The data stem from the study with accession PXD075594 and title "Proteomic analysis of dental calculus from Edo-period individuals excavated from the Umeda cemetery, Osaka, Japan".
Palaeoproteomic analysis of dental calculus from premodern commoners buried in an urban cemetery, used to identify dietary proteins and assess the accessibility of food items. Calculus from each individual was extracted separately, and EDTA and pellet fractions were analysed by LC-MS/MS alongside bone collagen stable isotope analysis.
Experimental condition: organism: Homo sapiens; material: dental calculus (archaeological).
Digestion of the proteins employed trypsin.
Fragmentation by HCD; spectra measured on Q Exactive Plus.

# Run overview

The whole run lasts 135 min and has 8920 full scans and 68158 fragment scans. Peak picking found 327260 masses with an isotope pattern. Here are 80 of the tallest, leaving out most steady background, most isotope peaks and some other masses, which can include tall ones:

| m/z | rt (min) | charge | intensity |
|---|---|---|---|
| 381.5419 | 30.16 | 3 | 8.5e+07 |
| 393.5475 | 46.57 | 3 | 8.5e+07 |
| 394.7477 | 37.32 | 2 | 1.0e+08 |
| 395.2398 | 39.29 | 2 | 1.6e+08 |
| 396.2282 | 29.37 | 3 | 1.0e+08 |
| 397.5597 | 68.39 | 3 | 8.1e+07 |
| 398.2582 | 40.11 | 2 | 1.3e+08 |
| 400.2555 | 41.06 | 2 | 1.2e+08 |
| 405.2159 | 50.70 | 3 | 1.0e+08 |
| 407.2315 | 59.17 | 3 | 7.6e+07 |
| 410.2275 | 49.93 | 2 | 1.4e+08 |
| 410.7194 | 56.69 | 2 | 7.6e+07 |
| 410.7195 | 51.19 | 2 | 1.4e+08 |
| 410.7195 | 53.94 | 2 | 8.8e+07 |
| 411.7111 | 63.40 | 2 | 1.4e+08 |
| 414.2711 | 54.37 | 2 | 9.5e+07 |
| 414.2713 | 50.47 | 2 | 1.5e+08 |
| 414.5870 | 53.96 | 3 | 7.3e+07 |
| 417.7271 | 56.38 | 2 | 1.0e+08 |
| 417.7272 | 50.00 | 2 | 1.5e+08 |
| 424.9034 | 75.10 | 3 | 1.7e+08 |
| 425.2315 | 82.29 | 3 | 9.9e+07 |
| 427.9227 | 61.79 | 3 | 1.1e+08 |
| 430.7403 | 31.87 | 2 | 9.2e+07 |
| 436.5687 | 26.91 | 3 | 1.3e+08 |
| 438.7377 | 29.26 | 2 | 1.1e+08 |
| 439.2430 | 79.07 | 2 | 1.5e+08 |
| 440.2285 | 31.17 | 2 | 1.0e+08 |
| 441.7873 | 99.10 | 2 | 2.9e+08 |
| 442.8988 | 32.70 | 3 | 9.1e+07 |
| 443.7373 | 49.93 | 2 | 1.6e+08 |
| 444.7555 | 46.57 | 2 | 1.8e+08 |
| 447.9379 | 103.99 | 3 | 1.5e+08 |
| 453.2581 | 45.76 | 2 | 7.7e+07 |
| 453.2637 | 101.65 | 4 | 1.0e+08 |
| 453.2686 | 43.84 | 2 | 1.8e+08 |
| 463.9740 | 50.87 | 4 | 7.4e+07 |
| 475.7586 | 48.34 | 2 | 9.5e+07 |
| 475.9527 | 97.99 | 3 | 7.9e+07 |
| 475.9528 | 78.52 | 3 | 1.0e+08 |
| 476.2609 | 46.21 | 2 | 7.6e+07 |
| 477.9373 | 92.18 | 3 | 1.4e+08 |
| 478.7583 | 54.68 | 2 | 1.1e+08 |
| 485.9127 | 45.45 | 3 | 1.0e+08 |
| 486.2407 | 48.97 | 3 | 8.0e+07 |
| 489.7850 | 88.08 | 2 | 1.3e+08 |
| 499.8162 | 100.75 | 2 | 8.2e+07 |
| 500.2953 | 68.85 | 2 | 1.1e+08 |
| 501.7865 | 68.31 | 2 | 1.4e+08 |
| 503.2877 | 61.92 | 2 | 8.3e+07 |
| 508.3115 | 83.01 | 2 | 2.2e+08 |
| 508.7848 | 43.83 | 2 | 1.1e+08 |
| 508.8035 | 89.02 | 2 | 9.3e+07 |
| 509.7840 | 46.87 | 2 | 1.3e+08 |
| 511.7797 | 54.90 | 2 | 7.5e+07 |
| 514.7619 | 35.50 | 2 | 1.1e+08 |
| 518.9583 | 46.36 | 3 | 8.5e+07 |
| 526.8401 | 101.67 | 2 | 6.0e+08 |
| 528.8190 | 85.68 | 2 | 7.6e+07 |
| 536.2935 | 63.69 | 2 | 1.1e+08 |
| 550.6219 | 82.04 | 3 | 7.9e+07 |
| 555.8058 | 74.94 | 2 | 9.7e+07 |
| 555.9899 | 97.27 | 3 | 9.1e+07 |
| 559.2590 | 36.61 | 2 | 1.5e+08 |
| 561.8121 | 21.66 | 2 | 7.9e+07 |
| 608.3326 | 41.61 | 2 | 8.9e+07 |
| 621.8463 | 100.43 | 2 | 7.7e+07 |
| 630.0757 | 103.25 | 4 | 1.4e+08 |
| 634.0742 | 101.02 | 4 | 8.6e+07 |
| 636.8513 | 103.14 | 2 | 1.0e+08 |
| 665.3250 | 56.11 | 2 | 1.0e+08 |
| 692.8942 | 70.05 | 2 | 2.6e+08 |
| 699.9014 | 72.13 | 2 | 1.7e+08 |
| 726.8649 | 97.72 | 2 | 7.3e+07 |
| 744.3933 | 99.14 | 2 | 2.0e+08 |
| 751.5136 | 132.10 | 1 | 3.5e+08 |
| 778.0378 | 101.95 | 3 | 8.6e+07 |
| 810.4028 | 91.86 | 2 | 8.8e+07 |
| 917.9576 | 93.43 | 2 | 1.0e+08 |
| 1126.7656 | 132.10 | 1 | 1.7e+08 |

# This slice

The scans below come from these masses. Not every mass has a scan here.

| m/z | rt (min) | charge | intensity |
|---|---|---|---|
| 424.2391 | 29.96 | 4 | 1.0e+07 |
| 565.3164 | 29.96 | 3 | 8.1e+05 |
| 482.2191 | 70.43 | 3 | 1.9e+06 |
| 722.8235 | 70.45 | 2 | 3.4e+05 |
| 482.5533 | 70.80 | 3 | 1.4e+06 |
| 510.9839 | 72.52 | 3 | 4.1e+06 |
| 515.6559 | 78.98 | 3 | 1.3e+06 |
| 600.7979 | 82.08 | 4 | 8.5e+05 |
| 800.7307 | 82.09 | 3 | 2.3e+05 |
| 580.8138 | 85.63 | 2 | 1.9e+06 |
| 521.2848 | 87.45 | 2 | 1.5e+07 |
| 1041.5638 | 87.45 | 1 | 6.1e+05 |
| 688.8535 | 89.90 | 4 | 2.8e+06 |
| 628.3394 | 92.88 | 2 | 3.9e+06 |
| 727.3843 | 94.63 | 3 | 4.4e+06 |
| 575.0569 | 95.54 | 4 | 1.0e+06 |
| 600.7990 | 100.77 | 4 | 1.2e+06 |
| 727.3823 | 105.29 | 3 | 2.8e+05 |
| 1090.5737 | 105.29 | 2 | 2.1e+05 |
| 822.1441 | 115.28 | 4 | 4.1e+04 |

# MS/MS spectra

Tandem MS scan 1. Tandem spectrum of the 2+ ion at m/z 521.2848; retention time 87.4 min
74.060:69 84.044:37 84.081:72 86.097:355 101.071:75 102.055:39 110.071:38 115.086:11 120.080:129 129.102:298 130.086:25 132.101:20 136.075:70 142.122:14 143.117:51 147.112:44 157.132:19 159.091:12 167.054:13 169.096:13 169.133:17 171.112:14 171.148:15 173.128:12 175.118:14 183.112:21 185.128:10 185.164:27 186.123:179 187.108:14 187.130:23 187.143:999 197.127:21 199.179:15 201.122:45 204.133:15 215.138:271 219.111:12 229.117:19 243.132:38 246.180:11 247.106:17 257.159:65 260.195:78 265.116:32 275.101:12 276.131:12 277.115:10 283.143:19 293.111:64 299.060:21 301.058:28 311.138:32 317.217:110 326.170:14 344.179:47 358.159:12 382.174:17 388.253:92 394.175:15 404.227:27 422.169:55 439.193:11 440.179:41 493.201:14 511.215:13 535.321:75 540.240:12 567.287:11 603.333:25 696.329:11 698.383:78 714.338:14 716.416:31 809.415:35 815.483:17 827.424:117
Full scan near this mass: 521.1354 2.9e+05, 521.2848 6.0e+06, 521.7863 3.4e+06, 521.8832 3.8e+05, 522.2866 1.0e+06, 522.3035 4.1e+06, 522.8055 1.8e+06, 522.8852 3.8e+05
Match: TLEYFAGKI, high
Peaks accounted for: 74.060 -> a1 | 84.044 -> immonium E-H2O | 84.081 -> immonium K-NH3 | 86.097 -> immonium L/I | 102.055 -> immonium E | 120.080 -> immonium F | 132.101 -> y1 | 136.075 -> immonium Y | 186.123 -> int GK | 187.143 -> a2 | 197.127 -> b2-H2O | 215.138 -> b2 | 219.111 -> int FA | 243.132 -> int LE | 257.159 -> int AGK | 260.195 -> y2 | 265.116 -> int EY-CO | 275.101 -> int EY-H2O | 276.131 -> int FAG | 283.143 -> int YF-CO | 293.111 -> int EY | 311.138 -> int YF | 317.217 -> y3 | 326.170 -> b3-H2O | 344.179 -> b3 | 382.174 -> int YFA | 388.253 -> y4 | 404.227 -> int FAGK | 422.169 -> int EYF-H2O | 439.193 -> int YFAG | 440.179 -> int EYF | 511.215 -> int EYFA | 535.321 -> y5 | 698.383 -> y6 | 809.415 -> y7-H2O | 827.424 -> y7

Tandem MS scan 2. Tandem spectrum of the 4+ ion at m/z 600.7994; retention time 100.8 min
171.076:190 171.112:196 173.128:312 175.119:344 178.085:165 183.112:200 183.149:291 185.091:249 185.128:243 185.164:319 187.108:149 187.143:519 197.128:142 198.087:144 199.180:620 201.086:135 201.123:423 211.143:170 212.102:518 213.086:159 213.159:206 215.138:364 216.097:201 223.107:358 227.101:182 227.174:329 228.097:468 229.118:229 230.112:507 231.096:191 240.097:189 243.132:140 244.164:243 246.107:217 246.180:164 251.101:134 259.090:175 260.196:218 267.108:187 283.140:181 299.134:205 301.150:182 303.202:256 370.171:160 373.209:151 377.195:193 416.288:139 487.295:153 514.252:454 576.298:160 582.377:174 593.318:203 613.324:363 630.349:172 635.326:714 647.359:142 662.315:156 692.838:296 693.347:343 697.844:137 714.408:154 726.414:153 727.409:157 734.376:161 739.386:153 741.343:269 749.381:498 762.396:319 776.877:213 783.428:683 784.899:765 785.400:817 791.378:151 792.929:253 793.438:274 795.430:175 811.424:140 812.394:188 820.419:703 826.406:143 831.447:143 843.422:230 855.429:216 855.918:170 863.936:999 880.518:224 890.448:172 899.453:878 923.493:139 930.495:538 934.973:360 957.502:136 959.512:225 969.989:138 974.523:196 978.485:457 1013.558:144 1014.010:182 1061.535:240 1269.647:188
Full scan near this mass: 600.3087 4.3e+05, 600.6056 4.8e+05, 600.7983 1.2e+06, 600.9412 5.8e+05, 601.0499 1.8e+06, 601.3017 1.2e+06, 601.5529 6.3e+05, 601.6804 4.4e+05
Match: GASSAASAASAAIDHVRDWC(+57.02)LGVK, high
Peaks accounted for: 198.087 -> b3-H2O | 212.102 -> int SAA-H2O | 216.097 -> b3 | 228.097 -> int ASS-H2O | 230.112 -> int SAA | 246.107 -> int ASS | 246.180 -> y2 | 301.150 -> int AASA | 303.202 -> y3 | 416.288 -> y4 | 576.298 -> y15 3+ | 635.326 -> y10 2+ | 692.838 -> y11 2+ | 749.381 -> y12 2+ | 762.396 -> y6 | 784.899 -> y13 2+ | 785.400 -> y13 2+ isotope | 811.424 -> y14-H2O 2+ | 820.419 -> y14 2+ | 855.429 -> y15-NH3 2+ | 863.936 -> y15 2+ | 890.448 -> y16-H2O 2+ | 899.453 -> y16 2+ | 934.973 -> y17 2+ | 978.485 -> y18 2+ | 1014.010 -> y19 2+ | 1269.647 -> y10

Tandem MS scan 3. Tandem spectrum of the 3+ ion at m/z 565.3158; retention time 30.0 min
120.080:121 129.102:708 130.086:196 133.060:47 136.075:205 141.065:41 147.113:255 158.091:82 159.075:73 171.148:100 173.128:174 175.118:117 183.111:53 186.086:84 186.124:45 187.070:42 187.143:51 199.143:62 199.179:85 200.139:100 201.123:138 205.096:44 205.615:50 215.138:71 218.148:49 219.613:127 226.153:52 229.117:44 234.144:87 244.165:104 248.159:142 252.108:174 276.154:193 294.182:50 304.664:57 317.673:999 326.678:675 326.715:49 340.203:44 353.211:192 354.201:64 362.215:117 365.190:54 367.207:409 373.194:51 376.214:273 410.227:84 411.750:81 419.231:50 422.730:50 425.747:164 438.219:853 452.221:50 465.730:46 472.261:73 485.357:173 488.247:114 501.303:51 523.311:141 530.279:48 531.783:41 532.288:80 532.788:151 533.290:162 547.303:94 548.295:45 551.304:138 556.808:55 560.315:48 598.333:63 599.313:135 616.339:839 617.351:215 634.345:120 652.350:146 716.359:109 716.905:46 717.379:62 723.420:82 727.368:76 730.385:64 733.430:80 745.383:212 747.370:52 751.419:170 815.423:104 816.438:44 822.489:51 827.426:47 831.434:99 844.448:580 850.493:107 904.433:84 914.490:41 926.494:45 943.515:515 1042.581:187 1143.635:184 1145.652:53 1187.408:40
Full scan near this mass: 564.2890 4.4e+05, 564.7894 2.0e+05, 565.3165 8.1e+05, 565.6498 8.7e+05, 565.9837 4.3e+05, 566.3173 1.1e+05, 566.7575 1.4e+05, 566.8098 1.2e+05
Match: RGSHITVVVEPRESK, high
Peaks accounted for: 129.102 -> y1-H2O | 130.086 -> y1-NH3 | 147.113 -> y1 | 171.148 -> int VV-CO | 173.128 -> int TV-CO | 183.111 -> int TV-H2O | 187.143 -> int IT-CO | 199.143 -> int VV | 201.123 -> int TV | 215.138 -> int IT | 219.613 -> b4 2+ | 229.117 -> int VE | 234.144 -> y2 | 276.154 -> b5 2+ | 317.673 -> b6-H2O 2+ | 326.678 -> b6 2+ | 367.207 -> b7-H2O 2+ | 373.194 -> y6 2+ | 376.214 -> b7 2+ | 410.227 -> a4 | 422.730 -> y7 2+ | 425.747 -> b8 2+ | 438.219 -> b4 | 472.261 -> y8 2+ | 523.311 -> a5 | 533.290 -> b5-H2O | 551.304 -> b5 | 598.333 -> y5-H2O | 599.313 -> y5-NH3 | 616.339 -> y5 | 634.345 -> b6-H2O | 652.350 -> b6 | 723.420 -> a7 | 727.368 -> y6-H2O | 745.383 -> y6 | 751.419 -> b7 | 822.489 -> a8 | 827.426 -> y7-NH3 | 844.448 -> y7 | 850.493 -> b8 | 926.494 -> y8-NH3 | 943.515 -> y8 | 1042.581 -> y9 | 1143.635 -> y10

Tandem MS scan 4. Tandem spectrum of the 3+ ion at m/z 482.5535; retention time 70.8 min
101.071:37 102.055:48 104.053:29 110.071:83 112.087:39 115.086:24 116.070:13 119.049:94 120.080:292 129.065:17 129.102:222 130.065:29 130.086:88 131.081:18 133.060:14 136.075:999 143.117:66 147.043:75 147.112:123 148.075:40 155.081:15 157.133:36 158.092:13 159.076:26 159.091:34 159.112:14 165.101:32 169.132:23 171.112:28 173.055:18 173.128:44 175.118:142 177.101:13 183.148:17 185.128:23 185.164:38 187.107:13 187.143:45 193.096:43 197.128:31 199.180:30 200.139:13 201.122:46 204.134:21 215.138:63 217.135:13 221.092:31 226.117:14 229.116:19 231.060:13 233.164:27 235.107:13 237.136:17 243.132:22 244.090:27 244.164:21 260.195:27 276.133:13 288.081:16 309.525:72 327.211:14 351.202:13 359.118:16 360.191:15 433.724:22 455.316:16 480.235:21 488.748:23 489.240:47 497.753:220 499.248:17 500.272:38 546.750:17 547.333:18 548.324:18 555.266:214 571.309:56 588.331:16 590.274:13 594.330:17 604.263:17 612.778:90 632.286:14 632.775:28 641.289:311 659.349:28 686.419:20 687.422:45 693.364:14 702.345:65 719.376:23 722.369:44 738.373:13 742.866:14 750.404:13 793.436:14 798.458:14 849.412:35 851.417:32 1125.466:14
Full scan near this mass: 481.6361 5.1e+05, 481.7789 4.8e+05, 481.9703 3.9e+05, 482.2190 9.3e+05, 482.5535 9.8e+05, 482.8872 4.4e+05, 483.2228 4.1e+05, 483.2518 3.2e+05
Match: YGDDQFMAWRR picked at isotope +1, high
Peaks accounted for: 101.071 -> immonium Q | 104.053 -> immonium M | 112.087 -> immonium R-NH3 | 120.080 -> immonium F | 136.075 -> immonium Y | 158.092 -> y1-NH3 | 159.091 -> immonium W | 173.055 -> int GD | 175.118 -> y1 | 193.096 -> a2 | 221.092 -> b2 | 231.060 -> int DD | 244.090 -> int DQ | 276.133 -> int QF | 288.081 -> int GDD | 359.118 -> int DDQ | 360.191 -> y5 2+ | 433.724 -> y6 2+ | 489.240 -> y7-NH3 2+ | 497.753 -> y7 2+ | 500.272 -> y3-NH3 | 546.750 -> y8-NH3 2+ | 555.266 -> y8 2+ | 571.309 -> y4-NH3 | 588.331 -> y4 | 604.263 -> y9-NH3 2+ | 612.778 -> y9 2+ | 632.286 -> y10-H2O 2+ | 632.775 -> y10-NH3 2+ | 641.289 -> y10 2+ | 702.345 -> y5-NH3 | 719.376 -> y5 | 849.412 -> y6-NH3

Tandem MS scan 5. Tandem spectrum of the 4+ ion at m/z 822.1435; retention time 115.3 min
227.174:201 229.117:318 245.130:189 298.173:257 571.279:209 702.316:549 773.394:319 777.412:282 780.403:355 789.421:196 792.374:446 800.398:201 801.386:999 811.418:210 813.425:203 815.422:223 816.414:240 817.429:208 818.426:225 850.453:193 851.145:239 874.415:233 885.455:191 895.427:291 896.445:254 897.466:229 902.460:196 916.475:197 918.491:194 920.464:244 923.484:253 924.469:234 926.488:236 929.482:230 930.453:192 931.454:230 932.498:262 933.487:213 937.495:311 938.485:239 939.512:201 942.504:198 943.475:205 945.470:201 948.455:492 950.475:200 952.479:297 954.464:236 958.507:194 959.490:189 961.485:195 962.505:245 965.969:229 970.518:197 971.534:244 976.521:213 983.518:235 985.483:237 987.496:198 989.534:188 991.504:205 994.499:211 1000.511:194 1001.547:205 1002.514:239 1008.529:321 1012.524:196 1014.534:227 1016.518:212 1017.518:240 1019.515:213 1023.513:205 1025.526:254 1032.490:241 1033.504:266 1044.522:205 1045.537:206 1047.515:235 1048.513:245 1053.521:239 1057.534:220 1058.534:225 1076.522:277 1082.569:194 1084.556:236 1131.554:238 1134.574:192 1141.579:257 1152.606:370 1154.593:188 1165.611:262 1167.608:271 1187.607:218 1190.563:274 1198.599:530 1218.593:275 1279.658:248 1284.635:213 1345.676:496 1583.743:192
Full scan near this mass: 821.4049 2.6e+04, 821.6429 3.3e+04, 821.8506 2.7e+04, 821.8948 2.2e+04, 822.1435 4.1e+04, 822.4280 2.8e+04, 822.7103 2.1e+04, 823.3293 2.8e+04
Match: DRDIAMVFQNYALYPHMSVHDNMGFALK picked at isotope +2, high
Peaks accounted for: 571.279 -> b5 | 702.316 -> b6 | 773.394 -> a7 | 780.403 -> y7 | 792.374 -> y14 2+ | 801.386 -> b7 | 895.427 -> y8 | 920.464 -> a8 | 930.453 -> y16 2+ | 948.455 -> b8 | 965.969 -> y17 2+ | 1032.490 -> y9 | 1033.504 -> b17 2+ | 1047.515 -> y18 2+ | 1076.522 -> b9 | 1131.554 -> y10 | 1190.563 -> b10 | 1218.593 -> y11 | 1583.743 -> y14

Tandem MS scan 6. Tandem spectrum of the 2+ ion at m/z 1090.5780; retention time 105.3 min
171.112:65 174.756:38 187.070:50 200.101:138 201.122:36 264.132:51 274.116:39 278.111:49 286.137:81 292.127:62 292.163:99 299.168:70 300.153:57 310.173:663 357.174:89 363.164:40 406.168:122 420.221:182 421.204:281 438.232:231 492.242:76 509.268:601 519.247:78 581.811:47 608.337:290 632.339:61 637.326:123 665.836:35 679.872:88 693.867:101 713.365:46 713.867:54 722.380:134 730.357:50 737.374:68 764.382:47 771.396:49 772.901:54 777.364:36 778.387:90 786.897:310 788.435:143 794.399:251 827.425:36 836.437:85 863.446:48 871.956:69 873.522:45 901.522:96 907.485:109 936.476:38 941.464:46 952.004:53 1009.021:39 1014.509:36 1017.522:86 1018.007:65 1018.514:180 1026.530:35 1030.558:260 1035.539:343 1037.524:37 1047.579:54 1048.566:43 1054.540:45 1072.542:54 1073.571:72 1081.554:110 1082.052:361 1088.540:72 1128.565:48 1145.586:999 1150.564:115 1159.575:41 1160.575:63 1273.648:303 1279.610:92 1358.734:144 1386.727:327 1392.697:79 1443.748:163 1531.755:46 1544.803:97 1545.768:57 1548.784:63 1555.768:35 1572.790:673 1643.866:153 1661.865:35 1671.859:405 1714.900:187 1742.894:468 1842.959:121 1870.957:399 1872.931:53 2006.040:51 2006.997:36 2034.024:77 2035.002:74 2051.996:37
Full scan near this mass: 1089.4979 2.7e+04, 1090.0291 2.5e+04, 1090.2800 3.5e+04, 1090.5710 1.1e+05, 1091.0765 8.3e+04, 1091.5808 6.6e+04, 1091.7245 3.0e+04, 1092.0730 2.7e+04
Match: YNQLLRIEDQLGEVAQYK, fairly high
Peaks accounted for: 171.112 -> int LG | 187.070 -> int GE | 200.101 -> int AQ | 264.132 -> int QY-CO | 278.111 -> b2 | 286.137 -> int GEV | 292.127 -> int QY | 292.163 -> y2-H2O | 299.168 -> int QLG | 300.153 -> int LGE | 310.173 -> y2 | 357.174 -> int DQL | 363.164 -> int AQY | 406.168 -> b3 | 420.221 -> y3-H2O | 421.204 -> y3-NH3 | 438.232 -> y3 | 492.242 -> y4-NH3 | 509.268 -> y4 | 519.247 -> b4 | 608.337 -> y5 | 632.339 -> b5 | 637.326 -> b10 2+ | 693.867 -> b11 2+ | 713.365 -> b12-H2O 2+ | 713.867 -> b12-NH3 2+ | 722.380 -> b12 2+ | 737.374 -> y6 | 777.364 -> y7-NH3 | 778.387 -> b13-NH3 2+ | 786.897 -> b13 2+ | 788.435 -> b6 | 794.399 -> y7 | 827.425 -> b14-H2O 2+ | 836.437 -> b14 2+ | 863.446 -> b15-NH3 2+ | 871.956 -> b15 2+ | 873.522 -> a7 | 901.522 -> b7 | 907.485 -> y8 | 952.004 -> y16 2+ | 1009.021 -> y17 2+ | 1017.522 -> b17 2+ | 1018.514 -> y9-NH3 | 1030.558 -> b8 | 1035.539 -> y9 | 1081.554 -> precursor-H2O 2+ | 1082.052 -> precursor-NH3 2+ | 1128.565 -> b9-NH3 | 1145.586 -> b9 | 1150.564 -> y10 | 1273.648 -> b10 | 1279.610 -> y11 | 1358.734 -> a11 | 1386.727 -> b11 | 1392.697 -> y12 | 1443.748 -> b12 | 1531.755 -> y13-NH3 | 1544.803 -> a13 | 1548.784 -> y13 | 1555.768 -> b13-NH3 | 1572.790 -> b13 | 1643.866 -> y14-H2O | 1661.865 -> y14 | 1671.859 -> b14 | 1714.900 -> a15 | 1742.894 -> b15 | 1842.959 -> a16 | 1870.957 -> b16 | 2034.024 -> b17

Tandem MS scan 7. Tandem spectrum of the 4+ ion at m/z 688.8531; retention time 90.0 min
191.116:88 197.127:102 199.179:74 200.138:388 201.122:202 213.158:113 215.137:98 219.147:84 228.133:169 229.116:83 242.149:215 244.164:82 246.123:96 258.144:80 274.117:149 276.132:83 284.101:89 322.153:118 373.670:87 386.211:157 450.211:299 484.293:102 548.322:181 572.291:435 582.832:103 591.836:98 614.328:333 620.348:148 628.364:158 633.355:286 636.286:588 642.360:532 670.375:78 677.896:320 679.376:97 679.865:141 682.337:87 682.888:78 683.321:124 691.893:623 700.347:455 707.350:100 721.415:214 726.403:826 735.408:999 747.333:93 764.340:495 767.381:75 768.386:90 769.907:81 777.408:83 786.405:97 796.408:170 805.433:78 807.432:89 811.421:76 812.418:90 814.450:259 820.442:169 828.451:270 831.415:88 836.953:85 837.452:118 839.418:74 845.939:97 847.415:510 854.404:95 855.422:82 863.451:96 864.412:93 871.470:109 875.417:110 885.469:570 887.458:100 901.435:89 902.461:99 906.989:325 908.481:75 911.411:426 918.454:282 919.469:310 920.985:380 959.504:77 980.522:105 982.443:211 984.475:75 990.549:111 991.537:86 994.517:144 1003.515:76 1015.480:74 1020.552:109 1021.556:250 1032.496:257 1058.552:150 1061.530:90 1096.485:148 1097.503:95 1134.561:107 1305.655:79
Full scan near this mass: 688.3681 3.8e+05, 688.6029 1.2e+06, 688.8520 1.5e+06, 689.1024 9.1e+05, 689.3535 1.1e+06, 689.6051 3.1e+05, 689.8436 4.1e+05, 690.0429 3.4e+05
Match: VRNVRVTAAQSTVSWNAFQWQM(+15.99)R picked at isotope +1, high
Peaks accounted for: 201.122 -> int VT | 246.123 -> int SW-CO | 274.117 -> int SW | 276.132 -> int FQ | 322.153 -> y2 | 386.211 -> y3-CH4SO | 450.211 -> y3 | 484.293 -> b9 2+ | 548.322 -> b10 2+ | 572.291 -> y4-CH4SO | 582.832 -> b11-H2O 2+ | 591.836 -> b11 2+ | 614.328 -> b17 3+ | 633.355 -> b12-H2O 2+ | 636.286 -> y4 | 642.360 -> b12 2+ | 682.888 -> b13-H2O 2+ | 691.893 -> b13 2+ | 700.347 -> y5-CH4SO | 726.403 -> b14-H2O 2+ | 735.408 -> b14 2+ | 764.340 -> y5 | 828.451 -> b15 2+ | 847.415 -> y6-CH4SO | 885.469 -> b16 2+ | 911.411 -> y6 | 918.454 -> y7-CH4SO | 920.985 -> b17 2+ | 982.443 -> y7 | 994.517 -> b18 2+ | 1032.496 -> y8-CH4SO | 1058.552 -> b19 2+ | 1096.485 -> y8

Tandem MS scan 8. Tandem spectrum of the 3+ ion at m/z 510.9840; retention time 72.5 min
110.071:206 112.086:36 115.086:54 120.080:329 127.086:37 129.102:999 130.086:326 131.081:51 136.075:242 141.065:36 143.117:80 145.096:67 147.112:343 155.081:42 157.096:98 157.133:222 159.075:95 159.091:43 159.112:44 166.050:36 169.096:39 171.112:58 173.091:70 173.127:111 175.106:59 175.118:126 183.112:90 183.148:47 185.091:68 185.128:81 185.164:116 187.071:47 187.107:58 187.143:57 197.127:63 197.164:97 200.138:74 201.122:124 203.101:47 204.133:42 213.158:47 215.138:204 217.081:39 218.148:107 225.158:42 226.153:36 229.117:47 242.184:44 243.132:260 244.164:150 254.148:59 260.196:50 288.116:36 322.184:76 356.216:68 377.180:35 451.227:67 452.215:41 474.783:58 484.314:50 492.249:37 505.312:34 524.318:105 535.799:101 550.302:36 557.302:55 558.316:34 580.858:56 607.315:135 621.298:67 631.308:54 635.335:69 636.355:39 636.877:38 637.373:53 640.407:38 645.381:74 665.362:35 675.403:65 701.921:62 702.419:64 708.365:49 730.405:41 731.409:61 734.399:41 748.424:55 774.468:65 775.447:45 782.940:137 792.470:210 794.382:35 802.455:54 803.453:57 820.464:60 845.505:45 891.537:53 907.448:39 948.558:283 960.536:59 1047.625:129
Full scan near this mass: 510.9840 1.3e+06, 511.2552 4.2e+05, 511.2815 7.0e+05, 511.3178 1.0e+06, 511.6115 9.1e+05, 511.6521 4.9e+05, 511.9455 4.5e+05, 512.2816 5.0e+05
Match: KLEIVGVGYRVVAK, high
Peaks accounted for: 112.086 -> immonium R-NH3 | 129.102 -> y1-H2O | 130.086 -> y1-NH3 | 136.075 -> immonium Y | 147.112 -> y1 | 159.112 -> y3 2+ | 200.138 -> y2-H2O | 201.122 -> y2-NH3 | 218.148 -> y2 | 225.158 -> b2-NH3 | 242.184 -> b2 | 356.216 -> int LEI | 377.180 -> int GVGY | 474.783 -> y9 2+ | 484.314 -> b4 | 524.318 -> y10 2+ | 580.858 -> y11 2+ | 645.381 -> y12 2+ | 701.921 -> y13 2+ | 702.419 -> y13 2+ isotope | 775.447 -> y7-NH3 | 792.470 -> y7 | 891.537 -> y8 | 948.558 -> y9 | 1047.625 -> y10

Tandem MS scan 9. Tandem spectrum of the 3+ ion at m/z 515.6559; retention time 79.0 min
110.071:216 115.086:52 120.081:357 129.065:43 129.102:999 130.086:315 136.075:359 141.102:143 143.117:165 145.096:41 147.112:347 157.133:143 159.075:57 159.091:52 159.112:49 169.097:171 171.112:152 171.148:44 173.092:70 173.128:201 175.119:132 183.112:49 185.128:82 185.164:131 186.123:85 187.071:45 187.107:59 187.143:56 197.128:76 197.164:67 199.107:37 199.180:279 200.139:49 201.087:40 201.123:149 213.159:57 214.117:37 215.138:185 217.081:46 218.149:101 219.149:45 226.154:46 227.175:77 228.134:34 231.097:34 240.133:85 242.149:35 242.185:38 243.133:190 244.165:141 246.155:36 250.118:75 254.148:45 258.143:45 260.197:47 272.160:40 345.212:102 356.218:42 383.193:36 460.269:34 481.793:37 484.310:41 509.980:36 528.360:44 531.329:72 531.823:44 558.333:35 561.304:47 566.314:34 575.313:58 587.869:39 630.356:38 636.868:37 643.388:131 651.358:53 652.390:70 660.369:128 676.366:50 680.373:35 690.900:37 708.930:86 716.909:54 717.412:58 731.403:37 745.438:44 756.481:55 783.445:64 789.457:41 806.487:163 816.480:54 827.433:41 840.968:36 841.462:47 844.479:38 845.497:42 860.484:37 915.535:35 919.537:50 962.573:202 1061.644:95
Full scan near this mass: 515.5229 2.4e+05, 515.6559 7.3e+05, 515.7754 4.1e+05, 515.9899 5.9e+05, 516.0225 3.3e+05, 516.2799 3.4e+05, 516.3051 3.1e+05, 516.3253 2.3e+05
Compared with scan 8, this peptide measures about 14.02 Da heavier. Shared peaks include that scan's b2, b4, y1, y2 and y3 2+. Shifted by that mass, divided by the ion's charge: that scan's y7 to 806.487, y9 to 962.573, y9 2+ to 481.793, y10 to 1061.644, y10 2+ to 531.329.
Match: KLEIVGVGYR(+14.02)VVAK, medium
Peaks accounted for: 129.102 -> y1-H2O | 130.086 -> y1-NH3 | 136.075 -> immonium Y | 147.112 -> y1 | 159.112 -> y3 2+ | 200.139 -> y2-H2O | 201.123 -> y2-NH3 | 214.117 -> int GVG | 218.149 -> y2 | 242.185 -> b2 | 356.218 -> int LEI | 481.793 -> y9 2+ | 484.310 -> b4 | 509.980 -> precursor-NH3 3+ | 531.329 -> y10 2+ | 587.869 -> y11 2+ | 643.388 -> y12-H2O 2+ | 652.390 -> y12 2+ | 708.930 -> y13 2+ | 789.457 -> y7-NH3 | 806.487 -> y7 | 962.573 -> y9 | 1061.644 -> y10

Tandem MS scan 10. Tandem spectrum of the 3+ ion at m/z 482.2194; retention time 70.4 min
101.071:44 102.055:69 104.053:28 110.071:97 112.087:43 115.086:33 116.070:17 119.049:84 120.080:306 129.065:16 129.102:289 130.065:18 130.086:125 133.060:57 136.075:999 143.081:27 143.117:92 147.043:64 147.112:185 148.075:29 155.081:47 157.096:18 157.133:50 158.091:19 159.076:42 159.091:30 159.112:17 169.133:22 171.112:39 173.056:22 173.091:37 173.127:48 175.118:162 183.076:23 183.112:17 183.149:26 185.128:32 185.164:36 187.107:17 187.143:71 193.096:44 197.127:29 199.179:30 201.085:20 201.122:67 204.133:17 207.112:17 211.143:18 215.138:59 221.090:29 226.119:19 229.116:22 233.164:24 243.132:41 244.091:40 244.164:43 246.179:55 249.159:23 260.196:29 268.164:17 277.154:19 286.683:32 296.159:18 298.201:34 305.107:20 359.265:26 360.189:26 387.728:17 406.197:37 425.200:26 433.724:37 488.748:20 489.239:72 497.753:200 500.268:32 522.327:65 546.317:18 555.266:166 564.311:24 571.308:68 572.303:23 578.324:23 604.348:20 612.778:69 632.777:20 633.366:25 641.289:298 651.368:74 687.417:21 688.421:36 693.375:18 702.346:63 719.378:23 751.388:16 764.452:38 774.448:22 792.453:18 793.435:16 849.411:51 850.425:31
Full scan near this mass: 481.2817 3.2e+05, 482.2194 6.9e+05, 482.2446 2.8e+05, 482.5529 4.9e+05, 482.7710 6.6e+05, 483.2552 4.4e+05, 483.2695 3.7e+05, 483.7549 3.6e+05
Match: YGDDQFMAWRR, high
Peaks accounted for: 101.071 -> immonium Q | 104.053 -> immonium M | 112.087 -> immonium R-NH3 | 120.080 -> immonium F | 136.075 -> immonium Y | 158.091 -> y1-NH3 | 159.091 -> immonium W | 173.056 -> int GD | 175.118 -> y1 | 193.096 -> a2 | 221.090 -> b2 | 244.091 -> int DQ | 360.189 -> y5 2+ | 433.724 -> y6 2+ | 489.239 -> y7-NH3 2+ | 497.753 -> y7 2+ | 500.268 -> y3-NH3 | 555.266 -> y8 2+ | 571.308 -> y4-NH3 | 612.778 -> y9 2+ | 632.777 -> y10-NH3 2+ | 641.289 -> y10 2+ | 702.346 -> y5-NH3 | 719.378 -> y5 | 849.411 -> y6-NH3

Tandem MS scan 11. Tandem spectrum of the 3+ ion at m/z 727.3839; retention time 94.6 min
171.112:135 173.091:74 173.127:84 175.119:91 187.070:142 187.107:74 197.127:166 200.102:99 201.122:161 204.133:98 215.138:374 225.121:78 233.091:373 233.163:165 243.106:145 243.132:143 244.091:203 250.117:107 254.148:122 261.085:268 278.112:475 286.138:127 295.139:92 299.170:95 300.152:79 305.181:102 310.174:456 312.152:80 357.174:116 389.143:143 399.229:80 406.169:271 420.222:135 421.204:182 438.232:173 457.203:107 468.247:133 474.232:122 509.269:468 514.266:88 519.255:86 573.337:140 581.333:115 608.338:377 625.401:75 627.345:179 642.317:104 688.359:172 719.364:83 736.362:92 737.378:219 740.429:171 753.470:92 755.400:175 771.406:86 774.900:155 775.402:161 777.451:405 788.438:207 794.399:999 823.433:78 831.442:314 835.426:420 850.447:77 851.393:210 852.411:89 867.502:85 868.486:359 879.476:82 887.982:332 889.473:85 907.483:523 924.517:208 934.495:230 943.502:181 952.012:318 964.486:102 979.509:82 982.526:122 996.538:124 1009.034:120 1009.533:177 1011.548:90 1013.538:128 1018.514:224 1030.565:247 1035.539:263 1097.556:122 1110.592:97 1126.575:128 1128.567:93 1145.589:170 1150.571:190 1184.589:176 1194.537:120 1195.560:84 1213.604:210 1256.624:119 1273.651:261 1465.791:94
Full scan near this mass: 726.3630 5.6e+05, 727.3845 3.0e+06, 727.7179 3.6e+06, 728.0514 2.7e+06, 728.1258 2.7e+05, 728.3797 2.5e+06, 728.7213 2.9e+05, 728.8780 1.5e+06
The same neutral mass as scan 6, at another charge, but 11 min earlier. The peaks in common include that scan's y5, y6, y7, y8, y9, y10, y16 2+ and y17 2+.
Match: YNQLLRIEDQLGEVAQYK, high
Peaks accounted for: 171.112 -> int LG | 187.070 -> int GE | 200.102 -> int AQ | 215.138 -> int IE-CO | 225.121 -> int IE-H2O | 243.106 -> int NQ | 243.132 -> int IE | 244.091 -> int DQ | 250.117 -> a2 | 261.085 -> b2-NH3 | 278.112 -> b2 | 286.138 -> int GEV | 299.170 -> int QLG | 300.152 -> int LGE | 310.174 -> y2 | 357.174 -> int DQL | 389.143 -> b3-NH3 | 406.169 -> b3 | 420.222 -> y3-H2O | 421.204 -> y3-NH3 | 438.232 -> y3 | 509.269 -> y4 | 519.255 -> b4 | 608.338 -> y5 | 719.364 -> y6-H2O | 737.378 -> y6 | 771.406 -> b6-NH3 | 774.900 -> y13 2+ | 775.402 -> y13 2+ isotope | 788.438 -> b6 | 794.399 -> y7 | 831.442 -> y14 2+ | 879.476 -> y15-NH3 2+ | 887.982 -> y15 2+ | 889.473 -> y8-H2O | 907.483 -> y8 | 943.502 -> y16-NH3 2+ | 952.012 -> y16 2+ | 1009.034 -> y17 2+ | 1009.533 -> y17 2+ isotope | 1013.538 -> b8-NH3 | 1018.514 -> y9-NH3 | 1030.565 -> b8 | 1035.539 -> y9 | 1128.567 -> b9-NH3 | 1145.589 -> b9 | 1150.571 -> y10 | 1256.624 -> b10-NH3 | 1273.651 -> b10

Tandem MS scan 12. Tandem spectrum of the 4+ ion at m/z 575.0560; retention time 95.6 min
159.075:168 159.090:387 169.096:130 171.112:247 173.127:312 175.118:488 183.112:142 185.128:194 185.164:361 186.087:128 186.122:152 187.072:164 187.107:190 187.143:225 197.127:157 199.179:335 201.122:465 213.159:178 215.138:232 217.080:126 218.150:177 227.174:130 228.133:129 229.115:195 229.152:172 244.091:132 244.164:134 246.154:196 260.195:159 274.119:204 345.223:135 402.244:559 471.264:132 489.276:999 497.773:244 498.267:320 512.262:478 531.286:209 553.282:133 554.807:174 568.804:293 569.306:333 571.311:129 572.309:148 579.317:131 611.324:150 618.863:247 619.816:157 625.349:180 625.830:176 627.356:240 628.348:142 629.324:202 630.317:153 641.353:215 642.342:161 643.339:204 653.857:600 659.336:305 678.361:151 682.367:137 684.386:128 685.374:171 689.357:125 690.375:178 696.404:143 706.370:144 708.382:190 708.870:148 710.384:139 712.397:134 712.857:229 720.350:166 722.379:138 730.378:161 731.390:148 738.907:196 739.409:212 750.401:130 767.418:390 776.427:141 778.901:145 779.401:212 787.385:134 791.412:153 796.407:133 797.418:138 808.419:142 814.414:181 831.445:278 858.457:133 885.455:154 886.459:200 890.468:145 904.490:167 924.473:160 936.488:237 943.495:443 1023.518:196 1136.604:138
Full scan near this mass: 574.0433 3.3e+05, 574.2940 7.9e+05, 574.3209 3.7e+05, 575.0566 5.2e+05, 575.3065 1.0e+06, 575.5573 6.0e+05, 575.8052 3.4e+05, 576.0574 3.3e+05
Match: SDIDLSRVHLIGIGGAGM(+15.99)SGVAR, high
Peaks accounted for: 175.118 -> y1 | 186.087 -> int GGA | 228.133 -> int GIG | 246.154 -> y2 | 345.223 -> y3 | 402.244 -> y4 | 471.264 -> y5-H2O | 489.276 -> y5 | 512.262 -> b9 2+ | 568.804 -> b10 2+ | 569.306 -> b10 2+ isotope | 572.309 -> y6-CH4SO | 625.349 -> b11 2+ | 629.324 -> y14-NH3 2+ | 653.857 -> b12 2+ | 706.370 -> y15 2+ | 738.907 -> b14 2+ | 739.409 -> b14 2+ isotope | 767.418 -> b15 2+ | 787.385 -> b7 | 814.414 -> y10-CH4SO | 831.445 -> b17 2+ | 886.459 -> b8 | 1023.518 -> b9 | 1136.604 -> b10

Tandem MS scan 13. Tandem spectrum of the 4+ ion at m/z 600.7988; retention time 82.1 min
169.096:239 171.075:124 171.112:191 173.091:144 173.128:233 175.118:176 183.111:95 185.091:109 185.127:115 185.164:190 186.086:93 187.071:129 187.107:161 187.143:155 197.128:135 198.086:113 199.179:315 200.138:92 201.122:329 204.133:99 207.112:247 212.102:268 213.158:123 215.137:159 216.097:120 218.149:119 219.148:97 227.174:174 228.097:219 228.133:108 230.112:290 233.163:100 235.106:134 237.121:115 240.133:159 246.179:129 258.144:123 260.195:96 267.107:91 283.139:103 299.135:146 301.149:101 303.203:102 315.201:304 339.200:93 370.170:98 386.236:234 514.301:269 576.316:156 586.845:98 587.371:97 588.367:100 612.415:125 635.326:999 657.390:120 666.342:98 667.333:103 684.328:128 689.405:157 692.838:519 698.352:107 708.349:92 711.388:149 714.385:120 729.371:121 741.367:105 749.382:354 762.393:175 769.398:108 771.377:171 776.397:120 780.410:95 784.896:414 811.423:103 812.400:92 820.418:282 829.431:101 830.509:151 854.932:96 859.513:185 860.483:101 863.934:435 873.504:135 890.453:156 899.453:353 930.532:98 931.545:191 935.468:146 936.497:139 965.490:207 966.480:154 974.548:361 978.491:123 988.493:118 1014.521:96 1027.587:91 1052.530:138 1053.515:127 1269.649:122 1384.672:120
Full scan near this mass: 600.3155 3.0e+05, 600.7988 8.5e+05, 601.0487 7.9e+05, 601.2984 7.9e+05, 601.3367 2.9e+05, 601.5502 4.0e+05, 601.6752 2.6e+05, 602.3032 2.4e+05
Same precursor as scan 2, but 19 min earlier. The peaks in common include scan 2's y10 2+, y11 2+, y12 2+, y13 2+, y14 2+, y15 2+, y16 2+ and y18 2+.
Match: GASSAASAASAAIDHVRDWC(+57.02)LGVK, high
Peaks accounted for: 198.086 -> b3-H2O | 212.102 -> int SAA-H2O | 216.097 -> b3 | 230.112 -> int SAA | 246.179 -> y2 | 301.149 -> int AASA | 303.203 -> y3 | 576.316 -> y5 | 635.326 -> y10 2+ | 684.328 -> b16 2+ | 692.838 -> y11 2+ | 749.382 -> y12 2+ | 762.393 -> y6 | 784.896 -> y13 2+ | 820.418 -> y14 2+ | 854.932 -> y15-H2O 2+ | 863.934 -> y15 2+ | 890.453 -> y16-H2O 2+ | 899.453 -> y16 2+ | 978.491 -> y18 2+ | 1269.649 -> y10 | 1384.672 -> y11

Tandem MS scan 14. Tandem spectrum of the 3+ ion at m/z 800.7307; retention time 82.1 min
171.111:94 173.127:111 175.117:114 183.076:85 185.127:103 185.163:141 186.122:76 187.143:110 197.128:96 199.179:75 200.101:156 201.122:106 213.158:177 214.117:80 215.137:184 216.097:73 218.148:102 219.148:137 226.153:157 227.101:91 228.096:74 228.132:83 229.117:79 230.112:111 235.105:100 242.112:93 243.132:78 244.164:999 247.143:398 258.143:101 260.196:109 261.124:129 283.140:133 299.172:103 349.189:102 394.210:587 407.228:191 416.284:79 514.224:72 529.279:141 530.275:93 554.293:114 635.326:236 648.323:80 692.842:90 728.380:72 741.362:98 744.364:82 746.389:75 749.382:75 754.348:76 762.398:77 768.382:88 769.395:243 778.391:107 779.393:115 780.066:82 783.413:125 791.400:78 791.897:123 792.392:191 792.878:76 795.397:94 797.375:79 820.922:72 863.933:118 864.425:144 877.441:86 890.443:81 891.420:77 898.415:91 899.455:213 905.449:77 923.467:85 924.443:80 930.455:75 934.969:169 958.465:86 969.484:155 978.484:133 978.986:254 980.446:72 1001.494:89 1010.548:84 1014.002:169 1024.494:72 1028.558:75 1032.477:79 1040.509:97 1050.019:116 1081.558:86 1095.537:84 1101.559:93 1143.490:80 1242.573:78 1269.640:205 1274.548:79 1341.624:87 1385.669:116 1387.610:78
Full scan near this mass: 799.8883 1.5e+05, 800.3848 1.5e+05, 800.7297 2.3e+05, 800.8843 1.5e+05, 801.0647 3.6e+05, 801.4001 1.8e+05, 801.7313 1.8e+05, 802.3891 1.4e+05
The same neutral mass as scan 2, at another charge, but 19 min earlier. The peaks in common include scan 2's y10 2+, y11 2+, y12 2+, y15 2+, y16 2+, y17 2+, y18 2+ and y19 2+.
Match: GASSAASAASAAIDHVRDWC(+57.02)LGVK, high
Peaks accounted for: 216.097 -> b3 | 416.284 -> y4 | 514.224 -> b7-H2O | 635.326 -> y10 2+ | 692.842 -> y11 2+ | 749.382 -> y12 2+ | 762.398 -> y6 | 863.933 -> y15 2+ | 890.443 -> y16-H2O 2+ | 899.455 -> y16 2+ | 934.969 -> y17 2+ | 969.484 -> y18-H2O 2+ | 978.484 -> y18 2+ | 978.986 -> y18 2+ isotope | 1014.002 -> y19 2+ | 1040.509 -> y20-H2O 2+ | 1269.640 -> y10

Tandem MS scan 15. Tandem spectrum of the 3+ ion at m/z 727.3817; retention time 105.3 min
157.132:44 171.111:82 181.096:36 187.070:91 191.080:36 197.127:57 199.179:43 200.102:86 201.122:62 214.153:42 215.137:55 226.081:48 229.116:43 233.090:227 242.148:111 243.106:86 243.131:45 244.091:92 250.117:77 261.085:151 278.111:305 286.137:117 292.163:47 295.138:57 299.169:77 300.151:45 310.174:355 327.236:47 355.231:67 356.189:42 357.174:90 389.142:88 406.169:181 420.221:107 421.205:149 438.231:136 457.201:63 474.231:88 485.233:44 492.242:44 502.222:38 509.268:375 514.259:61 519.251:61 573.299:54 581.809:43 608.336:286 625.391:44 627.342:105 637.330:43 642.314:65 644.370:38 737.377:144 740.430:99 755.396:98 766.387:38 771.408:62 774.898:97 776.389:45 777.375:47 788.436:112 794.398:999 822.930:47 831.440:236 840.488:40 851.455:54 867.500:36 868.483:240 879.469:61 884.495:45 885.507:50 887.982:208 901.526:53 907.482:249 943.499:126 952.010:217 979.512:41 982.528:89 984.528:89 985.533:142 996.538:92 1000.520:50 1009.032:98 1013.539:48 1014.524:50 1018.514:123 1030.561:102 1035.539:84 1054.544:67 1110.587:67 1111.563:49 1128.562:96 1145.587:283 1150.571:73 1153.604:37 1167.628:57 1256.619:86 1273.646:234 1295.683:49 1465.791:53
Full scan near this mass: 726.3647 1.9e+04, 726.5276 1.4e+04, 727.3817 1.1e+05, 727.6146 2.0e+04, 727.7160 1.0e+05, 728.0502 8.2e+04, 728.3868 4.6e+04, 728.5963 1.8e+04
Same precursor as scan 11, but 11 min later. The peaks in common include scan 11's y8, y9, y10, y13 2+, y14 2+, y15 2+, y16 2+ and y17 2+.
Match: YNQLLRIEDQLGEVAQYK, high
Peaks accounted for: 171.111 -> int LG | 187.070 -> int GE | 200.102 -> int AQ | 201.122 -> int EV-CO | 214.153 -> int QL-CO | 215.137 -> int IE-CO | 229.116 -> int EV | 242.148 -> int QL | 243.106 -> int NQ | 243.131 -> int IE | 244.091 -> int DQ | 250.117 -> a2 | 261.085 -> b2-NH3 | 278.111 -> b2 | 286.137 -> int GEV | 292.163 -> y2-H2O | 299.169 -> int QLG | 300.151 -> int LGE | 310.174 -> y2 | 355.231 -> int QLL | 356.189 -> int NQL | 357.174 -> int DQL | 389.142 -> b3-NH3 | 406.169 -> b3 | 420.221 -> y3-H2O | 421.205 -> y3-NH3 | 438.231 -> y3 | 492.242 -> y4-NH3 | 502.222 -> b4-NH3 | 509.268 -> y4 | 514.259 -> int RIED | 519.251 -> b4 | 573.299 -> b9 2+ | 608.336 -> y5 | 637.330 -> b10 2+ | 737.377 -> y6 | 766.387 -> y13-NH3 2+ | 771.408 -> b6-NH3 | 774.898 -> y13 2+ | 776.389 -> y7-H2O | 777.375 -> y7-NH3 | 788.436 -> b6 | 794.398 -> y7 | 822.930 -> y14-NH3 2+ | 831.440 -> y14 2+ | 879.469 -> y15-NH3 2+ | 884.495 -> b7-NH3 | 887.982 -> y15 2+ | 901.526 -> b7 | 907.482 -> y8 | 943.499 -> y16-NH3 2+ | 952.010 -> y16 2+ | 1000.520 -> y17-NH3 2+ | 1009.032 -> y17 2+ | 1013.539 -> b8-NH3 | 1018.514 -> y9-NH3 | 1030.561 -> b8 | 1035.539 -> y9 | 1128.562 -> b9-NH3 | 1145.587 -> b9 | 1150.571 -> y10 | 1256.619 -> b10-NH3 | 1273.646 -> b10

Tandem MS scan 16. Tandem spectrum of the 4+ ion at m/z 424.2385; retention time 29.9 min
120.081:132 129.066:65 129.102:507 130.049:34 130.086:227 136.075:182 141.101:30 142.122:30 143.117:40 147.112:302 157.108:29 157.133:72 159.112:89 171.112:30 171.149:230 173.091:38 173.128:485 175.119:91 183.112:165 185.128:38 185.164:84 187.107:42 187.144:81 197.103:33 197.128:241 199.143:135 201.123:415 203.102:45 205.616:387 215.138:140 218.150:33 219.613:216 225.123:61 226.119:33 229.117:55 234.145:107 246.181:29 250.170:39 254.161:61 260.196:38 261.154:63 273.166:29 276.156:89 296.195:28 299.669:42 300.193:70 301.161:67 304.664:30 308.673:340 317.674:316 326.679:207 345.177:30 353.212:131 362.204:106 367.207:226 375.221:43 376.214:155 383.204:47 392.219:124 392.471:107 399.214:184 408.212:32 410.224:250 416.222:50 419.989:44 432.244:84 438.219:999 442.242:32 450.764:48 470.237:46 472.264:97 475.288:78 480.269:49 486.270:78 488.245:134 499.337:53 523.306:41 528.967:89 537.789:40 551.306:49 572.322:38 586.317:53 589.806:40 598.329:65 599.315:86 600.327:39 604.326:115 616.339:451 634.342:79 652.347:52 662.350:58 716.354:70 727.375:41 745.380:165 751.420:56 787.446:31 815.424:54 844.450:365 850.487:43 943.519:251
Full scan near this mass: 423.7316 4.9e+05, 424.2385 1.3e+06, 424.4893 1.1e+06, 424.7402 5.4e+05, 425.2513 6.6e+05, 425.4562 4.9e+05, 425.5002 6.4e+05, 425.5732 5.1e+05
Same neutral mass as scan 3, at another charge and at about the same time. The peaks in common include scan 3's b8, y1, y2, y5, y6, y7, y8 and y8 2+.
Match: RGSHITVVVEPRESK, high
Peaks accounted for: 129.102 -> y1-H2O | 130.086 -> y1-NH3 | 147.112 -> y1 | 171.149 -> int VV-CO | 173.091 -> y3-H2O 2+ | 173.128 -> int TV-CO | 183.112 -> int TV-H2O | 187.144 -> int IT-CO | 197.103 -> b2-NH3 | 197.128 -> int IT-H2O | 199.143 -> int VV | 201.123 -> int TV | 215.138 -> int IT | 219.613 -> b4 2+ | 229.117 -> int VE | 234.145 -> y2 | 254.161 -> int PR | 273.166 -> a3 | 276.156 -> b5 2+ | 299.669 -> y5-H2O 2+ | 300.193 -> int TVV | 301.161 -> b3 | 308.673 -> y5 2+ | 317.674 -> b6-H2O 2+ | 326.679 -> b6 2+ | 345.177 -> y3-H2O | 367.207 -> b7-H2O 2+ | 376.214 -> b7 2+ | 383.204 -> int EPR | 410.224 -> a4 | 438.219 -> b4 | 470.237 -> int PRES | 472.264 -> y8 2+ | 523.306 -> a5 | 551.306 -> b5 | 572.322 -> y10 2+ | 598.329 -> y5-H2O | 599.315 -> y5-NH3 | 616.339 -> y5 | 634.342 -> b6-H2O | 652.347 -> b6 | 727.375 -> y6-H2O | 745.380 -> y6 | 751.420 -> b7 | 844.450 -> y7 | 850.487 -> b8 | 943.519 -> y8

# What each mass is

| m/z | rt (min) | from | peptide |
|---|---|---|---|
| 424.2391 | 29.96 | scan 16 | RGSHITVVVEPRESK |
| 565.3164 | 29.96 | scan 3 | RGSHITVVVEPRESK |
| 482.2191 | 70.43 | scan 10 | YGDDQFMAWRR |
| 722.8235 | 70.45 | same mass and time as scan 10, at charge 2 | YGDDQFMAWRR |
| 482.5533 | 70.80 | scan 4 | YGDDQFMAWRR picked at isotope +1 |
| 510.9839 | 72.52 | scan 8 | KLEIVGVGYRVVAK |
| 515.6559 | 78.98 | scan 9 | KLEIVGVGYR(+14.02)VVAK (uncertain) |
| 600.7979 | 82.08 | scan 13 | GASSAASAASAAIDHVRDWC(+57.02)LGVK |
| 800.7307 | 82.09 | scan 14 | GASSAASAASAAIDHVRDWC(+57.02)LGVK |
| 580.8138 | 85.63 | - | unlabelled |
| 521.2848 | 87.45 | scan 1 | TLEYFAGKI |
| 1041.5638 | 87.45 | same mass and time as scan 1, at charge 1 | TLEYFAGKI |
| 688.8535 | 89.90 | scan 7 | VRNVRVTAAQSTVSWNAFQWQM(+15.99)R picked at isotope +1 |
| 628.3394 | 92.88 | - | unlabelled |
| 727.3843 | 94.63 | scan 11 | YNQLLRIEDQLGEVAQYK |
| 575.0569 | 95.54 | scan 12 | SDIDLSRVHLIGIGGAGM(+15.99)SGVAR |
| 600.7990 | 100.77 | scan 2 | GASSAASAASAAIDHVRDWC(+57.02)LGVK |
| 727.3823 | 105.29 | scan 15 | YNQLLRIEDQLGEVAQYK |
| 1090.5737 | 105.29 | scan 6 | YNQLLRIEDQLGEVAQYK |
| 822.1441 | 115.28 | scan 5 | DRDIAMVFQNYALYPHMSVHDNMGFALK picked at isotope +2 |